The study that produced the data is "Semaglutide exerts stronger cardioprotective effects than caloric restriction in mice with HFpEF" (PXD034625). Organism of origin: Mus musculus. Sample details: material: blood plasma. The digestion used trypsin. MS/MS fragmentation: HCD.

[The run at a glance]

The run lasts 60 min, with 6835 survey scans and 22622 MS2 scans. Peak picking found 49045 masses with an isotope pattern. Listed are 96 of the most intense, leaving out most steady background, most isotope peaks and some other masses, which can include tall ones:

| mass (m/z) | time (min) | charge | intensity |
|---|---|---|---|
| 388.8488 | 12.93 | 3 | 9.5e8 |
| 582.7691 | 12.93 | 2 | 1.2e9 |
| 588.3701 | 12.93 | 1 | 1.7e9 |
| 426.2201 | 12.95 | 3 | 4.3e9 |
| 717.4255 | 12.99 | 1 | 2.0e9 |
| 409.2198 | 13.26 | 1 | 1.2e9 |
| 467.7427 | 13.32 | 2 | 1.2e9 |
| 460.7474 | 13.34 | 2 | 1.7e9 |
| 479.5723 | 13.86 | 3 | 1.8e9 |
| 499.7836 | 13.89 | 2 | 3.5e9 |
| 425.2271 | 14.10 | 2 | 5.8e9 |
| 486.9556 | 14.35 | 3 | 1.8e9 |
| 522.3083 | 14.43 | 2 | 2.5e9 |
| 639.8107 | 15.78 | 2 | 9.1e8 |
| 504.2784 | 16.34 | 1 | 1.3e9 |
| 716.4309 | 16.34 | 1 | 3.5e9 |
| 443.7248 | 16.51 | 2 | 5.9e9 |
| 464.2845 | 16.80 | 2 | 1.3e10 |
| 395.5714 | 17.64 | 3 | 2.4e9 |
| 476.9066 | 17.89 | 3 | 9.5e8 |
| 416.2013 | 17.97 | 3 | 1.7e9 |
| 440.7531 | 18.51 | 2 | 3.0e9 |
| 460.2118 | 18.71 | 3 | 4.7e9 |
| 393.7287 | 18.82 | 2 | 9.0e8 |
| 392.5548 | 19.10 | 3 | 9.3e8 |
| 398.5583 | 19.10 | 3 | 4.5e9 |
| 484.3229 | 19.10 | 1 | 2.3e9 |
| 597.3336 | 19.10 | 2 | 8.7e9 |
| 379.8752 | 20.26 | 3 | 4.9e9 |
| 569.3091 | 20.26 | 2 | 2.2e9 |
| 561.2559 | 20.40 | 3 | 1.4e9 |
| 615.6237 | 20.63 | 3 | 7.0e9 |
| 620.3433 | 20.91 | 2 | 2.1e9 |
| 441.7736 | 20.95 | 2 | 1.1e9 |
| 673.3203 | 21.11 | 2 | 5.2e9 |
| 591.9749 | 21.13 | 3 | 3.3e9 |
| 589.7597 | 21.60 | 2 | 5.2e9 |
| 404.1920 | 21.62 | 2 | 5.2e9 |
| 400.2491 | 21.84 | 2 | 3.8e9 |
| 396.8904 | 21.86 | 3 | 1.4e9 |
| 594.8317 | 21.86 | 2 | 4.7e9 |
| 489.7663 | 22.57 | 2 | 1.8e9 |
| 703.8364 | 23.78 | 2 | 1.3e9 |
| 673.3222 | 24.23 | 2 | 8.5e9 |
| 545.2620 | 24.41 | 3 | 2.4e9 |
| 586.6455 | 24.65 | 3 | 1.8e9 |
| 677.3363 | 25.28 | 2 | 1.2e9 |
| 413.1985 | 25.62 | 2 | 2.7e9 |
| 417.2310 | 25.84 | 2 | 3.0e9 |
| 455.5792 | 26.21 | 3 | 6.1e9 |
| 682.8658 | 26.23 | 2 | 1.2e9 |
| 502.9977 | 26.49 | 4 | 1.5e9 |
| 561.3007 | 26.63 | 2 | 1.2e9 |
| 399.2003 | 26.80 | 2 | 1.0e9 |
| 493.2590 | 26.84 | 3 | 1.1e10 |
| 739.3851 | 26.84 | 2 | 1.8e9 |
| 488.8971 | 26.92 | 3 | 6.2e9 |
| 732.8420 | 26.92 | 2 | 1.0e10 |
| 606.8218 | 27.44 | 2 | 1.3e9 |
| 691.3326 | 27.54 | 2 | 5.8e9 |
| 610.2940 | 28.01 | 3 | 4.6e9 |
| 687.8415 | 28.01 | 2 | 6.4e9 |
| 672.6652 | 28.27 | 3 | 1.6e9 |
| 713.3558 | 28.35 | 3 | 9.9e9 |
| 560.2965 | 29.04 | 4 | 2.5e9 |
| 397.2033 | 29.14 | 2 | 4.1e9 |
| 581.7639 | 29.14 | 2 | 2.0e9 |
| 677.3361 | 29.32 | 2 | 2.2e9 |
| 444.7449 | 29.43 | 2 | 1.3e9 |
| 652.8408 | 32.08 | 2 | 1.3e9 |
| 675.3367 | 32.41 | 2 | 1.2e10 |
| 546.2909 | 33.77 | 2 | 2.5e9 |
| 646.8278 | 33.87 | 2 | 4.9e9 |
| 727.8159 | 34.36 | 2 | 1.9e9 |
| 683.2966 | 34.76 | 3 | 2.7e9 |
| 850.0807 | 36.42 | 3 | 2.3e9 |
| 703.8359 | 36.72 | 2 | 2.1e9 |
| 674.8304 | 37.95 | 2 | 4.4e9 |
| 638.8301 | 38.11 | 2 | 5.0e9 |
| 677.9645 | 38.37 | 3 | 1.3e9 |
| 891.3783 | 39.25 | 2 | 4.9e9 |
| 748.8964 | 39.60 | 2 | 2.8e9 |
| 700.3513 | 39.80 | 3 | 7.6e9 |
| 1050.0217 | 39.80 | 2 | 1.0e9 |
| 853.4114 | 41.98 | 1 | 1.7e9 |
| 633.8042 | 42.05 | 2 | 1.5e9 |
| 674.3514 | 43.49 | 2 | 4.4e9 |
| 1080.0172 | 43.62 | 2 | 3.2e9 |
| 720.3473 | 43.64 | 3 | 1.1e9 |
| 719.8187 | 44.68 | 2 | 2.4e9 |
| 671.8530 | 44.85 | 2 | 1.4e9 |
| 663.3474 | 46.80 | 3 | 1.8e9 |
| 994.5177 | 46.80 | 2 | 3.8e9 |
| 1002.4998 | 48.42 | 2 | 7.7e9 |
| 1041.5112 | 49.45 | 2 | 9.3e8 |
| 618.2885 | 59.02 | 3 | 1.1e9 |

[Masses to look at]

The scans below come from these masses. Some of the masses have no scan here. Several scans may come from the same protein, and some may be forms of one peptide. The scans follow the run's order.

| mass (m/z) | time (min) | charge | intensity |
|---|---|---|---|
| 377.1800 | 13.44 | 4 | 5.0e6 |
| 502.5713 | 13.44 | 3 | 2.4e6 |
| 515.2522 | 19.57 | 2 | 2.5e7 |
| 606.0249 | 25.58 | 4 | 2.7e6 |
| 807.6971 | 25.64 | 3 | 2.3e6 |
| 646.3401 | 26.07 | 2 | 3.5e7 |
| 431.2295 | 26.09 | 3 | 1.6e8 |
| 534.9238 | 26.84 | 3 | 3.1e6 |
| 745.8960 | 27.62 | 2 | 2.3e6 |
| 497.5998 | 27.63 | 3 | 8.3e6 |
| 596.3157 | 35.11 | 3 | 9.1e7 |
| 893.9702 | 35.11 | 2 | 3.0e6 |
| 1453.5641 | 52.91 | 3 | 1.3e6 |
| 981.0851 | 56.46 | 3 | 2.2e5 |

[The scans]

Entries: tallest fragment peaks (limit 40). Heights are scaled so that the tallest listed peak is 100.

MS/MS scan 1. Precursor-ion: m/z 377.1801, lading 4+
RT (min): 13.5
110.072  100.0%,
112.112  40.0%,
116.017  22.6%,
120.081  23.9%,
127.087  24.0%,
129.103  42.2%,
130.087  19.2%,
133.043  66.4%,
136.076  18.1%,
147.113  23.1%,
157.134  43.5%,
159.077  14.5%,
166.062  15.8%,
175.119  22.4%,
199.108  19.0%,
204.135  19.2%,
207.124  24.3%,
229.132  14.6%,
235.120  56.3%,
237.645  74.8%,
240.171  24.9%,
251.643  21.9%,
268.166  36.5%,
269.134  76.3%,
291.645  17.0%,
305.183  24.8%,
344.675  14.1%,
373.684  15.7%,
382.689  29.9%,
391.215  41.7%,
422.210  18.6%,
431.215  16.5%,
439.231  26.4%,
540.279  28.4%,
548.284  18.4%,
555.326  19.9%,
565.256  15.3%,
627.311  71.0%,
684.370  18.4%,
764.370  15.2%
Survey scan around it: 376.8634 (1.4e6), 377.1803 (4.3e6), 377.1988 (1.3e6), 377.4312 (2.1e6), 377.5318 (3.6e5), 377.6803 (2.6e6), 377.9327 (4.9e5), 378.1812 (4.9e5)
Peak assignments: 110.072 = imm. H | 133.043 = imm. C(cam) | 129.103 = y1-H2O+ | 391.215 = y7++ | 305.183 = y3+ | 127.087 = a2+ | 147.113 = y1+ | 555.326 = y5+ | 204.135 = y2+ | 130.087 = y1-NH3+ | 684.370 = y6+ | 565.256 = b5+
Best candidate: GPHC(+57.02)LC(+57.02)PEHLTGK
P(correct): 0.99
Alternative assignments: nothing close

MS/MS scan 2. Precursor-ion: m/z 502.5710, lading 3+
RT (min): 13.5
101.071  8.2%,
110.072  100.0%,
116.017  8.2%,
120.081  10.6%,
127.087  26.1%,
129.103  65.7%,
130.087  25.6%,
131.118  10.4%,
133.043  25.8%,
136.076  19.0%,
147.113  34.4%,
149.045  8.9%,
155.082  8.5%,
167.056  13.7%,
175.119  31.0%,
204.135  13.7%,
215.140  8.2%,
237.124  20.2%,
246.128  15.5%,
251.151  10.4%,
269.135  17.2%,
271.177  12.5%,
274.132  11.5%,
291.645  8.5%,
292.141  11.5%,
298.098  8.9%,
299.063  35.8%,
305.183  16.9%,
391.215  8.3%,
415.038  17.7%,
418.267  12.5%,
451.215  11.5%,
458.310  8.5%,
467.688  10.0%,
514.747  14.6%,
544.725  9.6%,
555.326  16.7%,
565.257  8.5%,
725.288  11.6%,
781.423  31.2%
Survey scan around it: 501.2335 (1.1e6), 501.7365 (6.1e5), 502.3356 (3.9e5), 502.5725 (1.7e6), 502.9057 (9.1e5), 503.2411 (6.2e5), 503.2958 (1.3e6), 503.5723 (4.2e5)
Same neutral mass as scan 1, in a different charge state and at about the same time. Shared peaks include that scan's b5+, y1+, y2+, y3+, y5+ and y7++.
Peak assignments: 110.072 = imm. H | 129.103 = y1-H2O+ | 147.113 = y1+ | 781.423 = y7+ | 127.087 = a2+ | 133.043 = imm. C(cam) | 130.087 = y1-NH3+ | 305.183 = y3+ | 555.326 = y5+ | 204.135 = y2+ | 418.267 = y4+ | 725.288 = b6+ | 292.141 = b3+ | 451.215 = y11+++ | 274.132 = b3-H2O+ | 251.151 = internal HL | 544.725 = b9++ | 298.098 = internal HC(+57.02) | 155.082 = b2+ | 565.257 = b5+ | 391.215 = y7++ | 215.140 = internal LT
Best candidate: GPHC(+57.02)LC(+57.02)PEHLTGK
P(correct): 0.99
Alternative assignments: nothing close

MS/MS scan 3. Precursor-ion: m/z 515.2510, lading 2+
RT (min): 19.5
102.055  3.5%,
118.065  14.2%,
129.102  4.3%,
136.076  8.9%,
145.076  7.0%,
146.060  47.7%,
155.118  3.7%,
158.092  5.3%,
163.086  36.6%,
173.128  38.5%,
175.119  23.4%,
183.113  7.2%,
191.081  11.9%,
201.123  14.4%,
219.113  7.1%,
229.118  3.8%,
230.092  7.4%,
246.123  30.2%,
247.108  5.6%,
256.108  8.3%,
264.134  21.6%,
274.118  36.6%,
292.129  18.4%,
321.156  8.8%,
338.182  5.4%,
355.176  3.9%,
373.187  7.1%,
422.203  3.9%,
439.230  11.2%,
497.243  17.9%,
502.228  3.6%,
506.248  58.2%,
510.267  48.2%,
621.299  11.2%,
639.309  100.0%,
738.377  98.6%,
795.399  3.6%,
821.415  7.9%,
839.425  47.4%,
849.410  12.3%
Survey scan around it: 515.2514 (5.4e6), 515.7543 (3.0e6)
Peak assignments: 639.309 = y5+ | 738.377 = y6+ | 506.248 = prec-H2O++ | 510.267 = y4+ | 839.425 = y7+ | 173.128 = internal TV-CO | 163.086 = a1+ | 274.118 = b2-H2O+ | 175.119 = y1+ | 264.134 = a2+ | 292.129 = b2+ | 201.123 = internal TV | 439.230 = y3+ | 621.299 = y5-H2O+ | 136.076 = imm. Y | 321.156 = y2-NH3+ | 821.415 = y7-H2O+ | 183.113 = internal TV-H2O | 373.187 = b3-H2O+ | 338.182 = y2+ | 158.092 = y1-NH3+ | 422.203 = y3-NH3+ | 229.118 = internal VE | 502.228 = b4-H2O+ | 102.055 = imm. E
Best candidate: W(+3.99)TVEATYR
P(correct): 0.90
Alternative assignments: nothing close

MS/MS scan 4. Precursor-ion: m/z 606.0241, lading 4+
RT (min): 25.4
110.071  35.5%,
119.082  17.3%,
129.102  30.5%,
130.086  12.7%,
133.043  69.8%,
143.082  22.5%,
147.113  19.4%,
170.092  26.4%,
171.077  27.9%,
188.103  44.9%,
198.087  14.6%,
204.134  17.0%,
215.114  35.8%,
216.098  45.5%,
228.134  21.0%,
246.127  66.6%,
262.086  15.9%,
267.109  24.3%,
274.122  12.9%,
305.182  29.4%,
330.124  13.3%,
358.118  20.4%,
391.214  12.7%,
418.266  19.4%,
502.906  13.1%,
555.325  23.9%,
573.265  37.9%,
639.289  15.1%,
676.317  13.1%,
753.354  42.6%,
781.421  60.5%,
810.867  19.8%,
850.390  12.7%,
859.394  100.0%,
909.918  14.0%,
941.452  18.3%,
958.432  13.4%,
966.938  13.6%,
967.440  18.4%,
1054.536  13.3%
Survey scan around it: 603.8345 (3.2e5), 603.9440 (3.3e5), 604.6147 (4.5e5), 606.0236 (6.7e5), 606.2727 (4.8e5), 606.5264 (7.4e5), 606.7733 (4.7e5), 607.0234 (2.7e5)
Compared with scan 1, this peptide measures about 915.38 Da heavier. Shared peaks include that scan's y1+, y2+, y3+, y5+ and y7++.
Peak assignments: 859.394 = y15++ | 133.043 = imm. C(cam) | 246.127 = internal C(+57.02)I-CO | 781.421 = y7+ | 216.098 = b3+ | 188.103 = a3+ | 753.354 = y13++ | 573.265 = y15+++ | 110.071 = imm. H | 129.102 = y1-H2O+ | 305.182 = y3+ | 267.109 = internal EH | 555.325 = y5+ | 228.134 = internal IN | 358.118 = b4-H2O+ | 810.867 = y14++ | 147.113 = y1+ | 418.266 = y4+ | 967.440 = y17++ 13C | 941.452 = y8+ | 204.134 = y2+ | 262.086 = internal TC(+57.02) | 198.087 = b3-H2O+ | 909.918 = y16++ | 966.938 = y17++ | 958.432 = y17-NH3++ | 1054.536 = y9+ | 676.317 = y11++ | 274.122 = internal C(+57.02)I | 850.390 = y15-H2O++ | 391.214 = y7++ | 130.086 = y1-NH3+
Best candidate: GGTC(+57.02)INTPN(+0.98)GPHC(+57.02)LC(+57.02)PEHLTGK
P(correct): 0.99
Alternative assignments: nothing close

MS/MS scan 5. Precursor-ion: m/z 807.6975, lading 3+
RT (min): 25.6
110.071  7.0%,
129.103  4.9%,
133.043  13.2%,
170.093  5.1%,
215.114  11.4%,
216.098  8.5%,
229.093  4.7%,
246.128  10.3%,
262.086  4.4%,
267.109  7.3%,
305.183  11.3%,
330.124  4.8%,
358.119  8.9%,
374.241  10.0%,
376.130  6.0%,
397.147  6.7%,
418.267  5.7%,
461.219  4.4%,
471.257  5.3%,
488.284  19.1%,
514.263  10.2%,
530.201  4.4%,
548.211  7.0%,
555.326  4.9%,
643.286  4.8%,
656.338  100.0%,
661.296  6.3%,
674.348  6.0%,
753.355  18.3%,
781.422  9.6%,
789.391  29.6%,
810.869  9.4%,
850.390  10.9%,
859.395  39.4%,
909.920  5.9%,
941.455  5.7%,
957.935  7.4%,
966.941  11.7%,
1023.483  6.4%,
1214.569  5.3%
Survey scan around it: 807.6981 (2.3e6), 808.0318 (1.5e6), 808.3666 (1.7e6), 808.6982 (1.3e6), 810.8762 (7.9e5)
Same neutral mass as scan 4, at another charge and at about the same time. Shared peaks include scan 4's y5+, y7+, y8+, y13++, y14++, y15++, y16++ and y17++.
Peak assignments: 859.395 = y15++ | 753.355 = y13++ | 133.043 = imm. C(cam) | 966.941 = y17++ | 305.183 = y3+ | 850.390 = y15-H2O++ | 781.422 = y7+ | 810.869 = y14++ | 358.119 = b4-H2O+ | 216.098 = b3+ | 957.935 = y17-H2O++ | 110.071 = imm. H | 1023.483 = y18++ | 376.130 = b4+ | 909.920 = y16++ | 418.267 = y4+ | 941.455 = y8+ | 1214.569 = y10+ | 555.326 = y5+ | 129.103 = y1-H2O+
Best candidate: GGTC(+57.02)INTPN(+0.98)GPHC(+57.02)LC(+57.02)PEHLTGK
P(correct): 0.99
Alternative assignments: nothing close

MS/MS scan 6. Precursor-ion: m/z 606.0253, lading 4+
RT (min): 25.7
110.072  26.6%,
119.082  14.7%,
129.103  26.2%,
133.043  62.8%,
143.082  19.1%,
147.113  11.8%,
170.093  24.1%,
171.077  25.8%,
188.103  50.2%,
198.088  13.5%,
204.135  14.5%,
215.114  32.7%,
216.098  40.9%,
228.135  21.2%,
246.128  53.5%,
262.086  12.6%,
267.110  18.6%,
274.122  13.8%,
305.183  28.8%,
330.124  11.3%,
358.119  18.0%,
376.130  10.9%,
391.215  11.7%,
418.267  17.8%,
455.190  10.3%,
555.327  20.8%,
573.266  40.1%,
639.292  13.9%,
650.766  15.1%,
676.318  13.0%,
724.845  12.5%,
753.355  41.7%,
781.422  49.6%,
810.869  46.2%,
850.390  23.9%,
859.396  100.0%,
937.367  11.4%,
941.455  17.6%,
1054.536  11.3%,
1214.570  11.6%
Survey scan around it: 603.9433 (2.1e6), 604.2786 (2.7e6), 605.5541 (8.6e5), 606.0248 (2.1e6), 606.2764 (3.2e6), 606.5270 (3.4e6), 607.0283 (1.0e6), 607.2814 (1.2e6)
The same neutral mass as scan 5, at another charge and at about the same time. Shared peaks include scan 5's y4+, y5+, y7+, y8+, y10+, y13++, y14++ and y15++.
Peak assignments: 859.396 = y15++ | 133.043 = imm. C(cam) | 246.128 = internal C(+57.02)I-CO | 188.103 = a3+ | 781.422 = y7+ | 810.869 = y14++ | 753.355 = y13++ | 216.098 = b3+ | 573.266 = y15+++ | 305.183 = y3+ | 110.072 = imm. H | 129.103 = y1-H2O+ | 850.390 = y15-H2O++ | 228.135 = internal IN | 555.327 = y5+ | 267.110 = internal EH | 358.119 = b4-H2O+ | 418.267 = y4+ | 941.455 = y8+ | 204.135 = y2+ | 274.122 = internal C(+57.02)I | 198.088 = b3-H2O+ | 676.318 = y11++ | 262.086 = internal TC(+57.02) | 724.845 = y12++ | 147.113 = y1+ | 391.215 = y7++ | 1214.570 = y10+ | 1054.536 = y9+ | 376.130 = b4+
Best candidate: GGTC(+57.02)INTPN(+0.98)GPHC(+57.02)LC(+57.02)PEHLTGK
P(correct): 0.99
Alternative assignments: nothing close

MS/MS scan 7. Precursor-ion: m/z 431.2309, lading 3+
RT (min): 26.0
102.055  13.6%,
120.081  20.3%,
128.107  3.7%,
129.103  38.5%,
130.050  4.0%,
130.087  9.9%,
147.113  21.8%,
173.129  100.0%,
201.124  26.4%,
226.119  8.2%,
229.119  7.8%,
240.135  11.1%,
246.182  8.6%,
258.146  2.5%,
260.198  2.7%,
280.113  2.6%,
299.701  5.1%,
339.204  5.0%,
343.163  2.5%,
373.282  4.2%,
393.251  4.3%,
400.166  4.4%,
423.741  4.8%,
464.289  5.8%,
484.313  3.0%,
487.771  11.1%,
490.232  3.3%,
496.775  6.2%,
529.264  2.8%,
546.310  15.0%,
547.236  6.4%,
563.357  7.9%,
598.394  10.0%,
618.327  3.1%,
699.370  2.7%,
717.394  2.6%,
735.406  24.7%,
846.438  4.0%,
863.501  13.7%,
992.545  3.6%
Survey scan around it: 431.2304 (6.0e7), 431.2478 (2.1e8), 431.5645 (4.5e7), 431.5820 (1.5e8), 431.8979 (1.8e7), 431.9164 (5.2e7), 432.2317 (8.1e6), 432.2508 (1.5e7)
Peak assignments: 129.103 = y1-H2O+ | 147.113 = y1+ | 120.081 = imm. F | 102.055 = a1+ | 240.135 = b2-H2O+ | 598.394 = y5+ | 130.087 = y1-NH3+ | 547.236 = b4-H2O+ | 299.701 = y5++ | 339.204 = internal PQL | 400.166 = b3-H2O+ | 373.282 = y3+ | 484.313 = y4-NH3+ | 260.198 = y2+ | 258.146 = b2+
Best candidate: EKC(+57.02)FEPQLLK
P(correct): 0.99
Alternative assignments: nothing close

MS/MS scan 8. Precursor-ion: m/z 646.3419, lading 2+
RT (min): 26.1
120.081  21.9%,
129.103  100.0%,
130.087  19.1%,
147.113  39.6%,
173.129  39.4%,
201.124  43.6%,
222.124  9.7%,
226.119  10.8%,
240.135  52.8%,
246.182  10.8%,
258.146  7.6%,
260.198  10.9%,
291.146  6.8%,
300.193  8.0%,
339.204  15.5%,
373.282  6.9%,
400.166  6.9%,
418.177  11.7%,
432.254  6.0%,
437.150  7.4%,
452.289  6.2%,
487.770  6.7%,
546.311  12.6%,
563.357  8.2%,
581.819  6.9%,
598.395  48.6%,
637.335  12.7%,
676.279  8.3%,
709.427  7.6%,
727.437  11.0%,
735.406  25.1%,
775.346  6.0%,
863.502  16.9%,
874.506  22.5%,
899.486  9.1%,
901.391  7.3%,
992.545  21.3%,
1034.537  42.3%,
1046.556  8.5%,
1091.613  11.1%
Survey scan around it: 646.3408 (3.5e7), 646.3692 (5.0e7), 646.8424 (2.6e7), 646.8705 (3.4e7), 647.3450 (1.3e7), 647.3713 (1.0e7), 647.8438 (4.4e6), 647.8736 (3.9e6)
The same neutral mass as scan 7, in a different charge state and at about the same time. The peaks in common include scan 7's b2+, y1+, y2+, y3+ and y5+.
Peak assignments: 129.103 = y1-H2O+ | 240.135 = b2-H2O+ | 598.395 = y5+ | 1034.537 = y8+ | 147.113 = y1+ | 874.506 = y7+ | 120.081 = imm. F | 130.087 = y1-NH3+ | 339.204 = internal PQL | 637.335 = prec-H2O++ | 418.177 = b3+ | 727.437 = y6+ | 260.198 = y2+ | 226.119 = internal PQ | 676.279 = b5-H2O+ | 709.427 = y6-H2O+ | 258.146 = b2+ | 437.150 = internal C(+57.02)FE | 901.391 = b7-H2O+ | 373.282 = y3+ | 400.166 = b3-H2O+ | 581.819 = y9++ | 452.289 = internal PQLL
Best candidate: EKC(+57.02)FEPQLLK
P(correct): 0.99
Alternative assignments: nothing close

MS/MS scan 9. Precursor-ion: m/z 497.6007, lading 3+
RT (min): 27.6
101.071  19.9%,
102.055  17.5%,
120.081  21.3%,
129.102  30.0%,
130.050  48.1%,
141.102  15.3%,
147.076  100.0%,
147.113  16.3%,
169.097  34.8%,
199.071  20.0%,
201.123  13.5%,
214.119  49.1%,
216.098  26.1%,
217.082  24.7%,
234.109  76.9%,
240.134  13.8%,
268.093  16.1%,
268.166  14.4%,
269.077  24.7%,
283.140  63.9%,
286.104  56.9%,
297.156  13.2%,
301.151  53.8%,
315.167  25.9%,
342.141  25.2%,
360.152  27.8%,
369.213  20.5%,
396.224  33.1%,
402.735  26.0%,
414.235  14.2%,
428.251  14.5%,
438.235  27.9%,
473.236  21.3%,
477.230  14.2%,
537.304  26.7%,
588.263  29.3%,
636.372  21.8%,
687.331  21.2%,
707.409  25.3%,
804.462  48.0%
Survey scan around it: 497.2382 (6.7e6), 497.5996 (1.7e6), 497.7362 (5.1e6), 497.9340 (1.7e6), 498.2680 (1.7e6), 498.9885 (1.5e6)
Peak assignments: 804.462 = y8+ | 396.224 = internal QVPA | 129.102 = y1-H2O+ | 588.263 = b5+ | 438.235 = y4+ | 537.304 = y5+ | 402.735 = y8++ | 315.167 = internal SQV | 707.409 = y7+ | 636.372 = y6+ | 120.081 = imm. F | 687.331 = b6+ | 101.071 = imm. Q | 102.055 = imm. E | 147.113 = y1+ | 268.166 = internal VPA | 297.156 = internal SQV-H2O
Best candidate: KDESQVPAVVGFSK
P(correct): 0.99
Alternative assignments: nothing close

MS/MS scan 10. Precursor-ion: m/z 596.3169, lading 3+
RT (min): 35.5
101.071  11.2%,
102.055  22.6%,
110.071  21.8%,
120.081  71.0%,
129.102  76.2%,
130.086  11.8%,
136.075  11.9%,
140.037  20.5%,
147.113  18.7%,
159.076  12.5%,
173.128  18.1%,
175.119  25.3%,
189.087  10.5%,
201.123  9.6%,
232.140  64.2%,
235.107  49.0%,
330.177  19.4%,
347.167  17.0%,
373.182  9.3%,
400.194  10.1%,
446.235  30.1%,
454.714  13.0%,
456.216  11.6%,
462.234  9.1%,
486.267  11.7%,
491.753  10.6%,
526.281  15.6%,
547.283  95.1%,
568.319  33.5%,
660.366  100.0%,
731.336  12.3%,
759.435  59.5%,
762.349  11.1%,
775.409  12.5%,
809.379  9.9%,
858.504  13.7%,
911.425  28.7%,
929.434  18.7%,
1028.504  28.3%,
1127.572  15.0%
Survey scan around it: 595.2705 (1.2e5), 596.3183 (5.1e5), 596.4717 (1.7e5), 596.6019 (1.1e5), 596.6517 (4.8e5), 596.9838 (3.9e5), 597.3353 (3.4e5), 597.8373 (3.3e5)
Peak assignments: 660.366 = y6+ | 547.283 = y5+ | 120.081 = imm. F | 232.140 = y2+ | 759.435 = y7+ | 446.235 = y4+ | 911.425 = b9-H2O+ | 1028.504 = b10+ | 175.119 = y1+ | 929.434 = b9+ | 173.128 = internal TV-CO | 347.167 = y3+ | 1127.572 = b11+ | 858.504 = y8+ | 731.336 = b7+ | 456.216 = b9-H2O++ | 201.123 = internal TV | 373.182 = b3-H2O+ | 462.234 = b4+
Best candidate: FKDAPDGPTVVLTVDGR
P(correct): 0.99
Alternative assignments: nothing close

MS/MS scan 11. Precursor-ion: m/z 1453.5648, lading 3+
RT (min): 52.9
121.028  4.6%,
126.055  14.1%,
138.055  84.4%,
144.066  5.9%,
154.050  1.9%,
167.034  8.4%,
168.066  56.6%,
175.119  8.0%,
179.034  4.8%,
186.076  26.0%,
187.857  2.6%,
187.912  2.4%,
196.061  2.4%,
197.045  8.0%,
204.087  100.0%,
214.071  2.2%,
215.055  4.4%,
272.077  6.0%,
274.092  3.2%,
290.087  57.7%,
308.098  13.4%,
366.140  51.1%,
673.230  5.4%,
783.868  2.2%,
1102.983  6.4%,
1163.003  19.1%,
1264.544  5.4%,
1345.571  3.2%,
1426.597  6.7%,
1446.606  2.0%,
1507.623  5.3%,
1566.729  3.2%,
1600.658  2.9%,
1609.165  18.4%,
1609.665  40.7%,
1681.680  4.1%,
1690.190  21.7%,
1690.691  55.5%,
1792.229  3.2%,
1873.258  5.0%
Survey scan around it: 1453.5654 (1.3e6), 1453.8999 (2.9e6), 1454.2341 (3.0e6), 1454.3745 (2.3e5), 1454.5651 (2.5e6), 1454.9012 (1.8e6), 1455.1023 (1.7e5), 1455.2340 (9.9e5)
Peak assignments: nothing assigned
Best candidate: no peptide assigned

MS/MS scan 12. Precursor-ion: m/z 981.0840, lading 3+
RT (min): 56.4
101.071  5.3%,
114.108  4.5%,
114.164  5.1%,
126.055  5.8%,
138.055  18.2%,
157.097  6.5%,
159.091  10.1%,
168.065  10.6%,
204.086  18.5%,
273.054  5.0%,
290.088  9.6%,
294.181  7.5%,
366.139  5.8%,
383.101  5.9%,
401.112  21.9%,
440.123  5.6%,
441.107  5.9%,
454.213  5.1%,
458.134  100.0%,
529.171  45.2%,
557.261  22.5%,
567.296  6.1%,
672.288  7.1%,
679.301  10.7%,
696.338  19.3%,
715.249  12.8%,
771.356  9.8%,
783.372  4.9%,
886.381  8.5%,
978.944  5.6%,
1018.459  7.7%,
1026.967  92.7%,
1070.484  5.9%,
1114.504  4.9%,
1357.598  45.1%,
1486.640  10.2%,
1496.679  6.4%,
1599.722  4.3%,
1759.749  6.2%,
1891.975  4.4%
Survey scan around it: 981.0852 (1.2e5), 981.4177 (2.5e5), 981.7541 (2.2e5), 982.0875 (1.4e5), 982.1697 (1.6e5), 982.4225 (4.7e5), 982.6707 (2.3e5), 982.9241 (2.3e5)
Peak assignments: 458.134 = b4+ | 1026.967 = y17++ | 529.171 = b5+ | 1357.598 = y11+ | 557.261 = y4+ | 401.112 = b3+ | 696.338 = internal PPVC(+57.02)LE | 715.249 = b6+ | 679.301 = y11++ | 1486.640 = y12+ | 159.091 = imm. W | 771.356 = y6+ | 886.381 = y7+ | 1018.459 = y17-NH3++ | 294.181 = internal PPV | 672.288 = y5+ | 1759.749 = y14+ | 567.296 = internal PPVC(+57.02)L | 441.107 = b4-NH3+ | 383.101 = b3-H2O+ | 1070.484 = y18++ | 440.123 = b4-H2O+ | 101.071 = imm. Q | 454.213 = internal PPVC(+57.02) | 273.054 = b2+ | 1599.722 = y13+
Best candidate: C(+39.99)EQGAWSSPPVC(+57.02)LEPC(+57.02)TIDVDHMNR
P(correct): 0.75
Alternative assignments: nothing close

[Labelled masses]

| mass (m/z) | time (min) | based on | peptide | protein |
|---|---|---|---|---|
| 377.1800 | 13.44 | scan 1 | GPHC(+57.02)LC(+57.02)PEHLTGK | F12 |
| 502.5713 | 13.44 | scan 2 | GPHC(+57.02)LC(+57.02)PEHLTGK | F12 |
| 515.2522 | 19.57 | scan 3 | W(+3.99)TVEATYR | F12 |
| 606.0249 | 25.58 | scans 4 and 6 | GGTC(+57.02)INTPN(+0.98)GPHC(+57.02)LC(+57.02)PEHLTGK | F12 |
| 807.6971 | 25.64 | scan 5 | GGTC(+57.02)INTPN(+0.98)GPHC(+57.02)LC(+57.02)PEHLTGK | F12 |
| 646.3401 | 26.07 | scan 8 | EKC(+57.02)FEPQLLK | F12 |
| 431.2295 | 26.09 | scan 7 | EKC(+57.02)FEPQLLK | F12 |
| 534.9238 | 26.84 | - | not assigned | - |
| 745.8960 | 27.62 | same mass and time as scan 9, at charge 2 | KDESQVPAVVGFSK | Nid1 |
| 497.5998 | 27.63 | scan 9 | KDESQVPAVVGFSK | Nid1 |
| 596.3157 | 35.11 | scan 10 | FKDAPDGPTVVLTVDGR | F12 |
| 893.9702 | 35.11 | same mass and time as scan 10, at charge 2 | FKDAPDGPTVVLTVDGR | F12 |
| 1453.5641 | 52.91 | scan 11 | not assigned | - |
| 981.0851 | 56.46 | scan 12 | C(+39.99)EQGAWSSPPVC(+57.02)LEPC(+57.02)TIDVDHMNR (uncertain) | F13b, if the peptide is right |

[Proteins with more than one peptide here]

- Scans 1, 2, 3, 4, 5, 6, 7, 8 and 10: 5 peptides of Coagulation factor XII (F12, Q80YC5). These scans cover residues 29-45, 107-128, 133-142 and 241-248 of its 597 residues.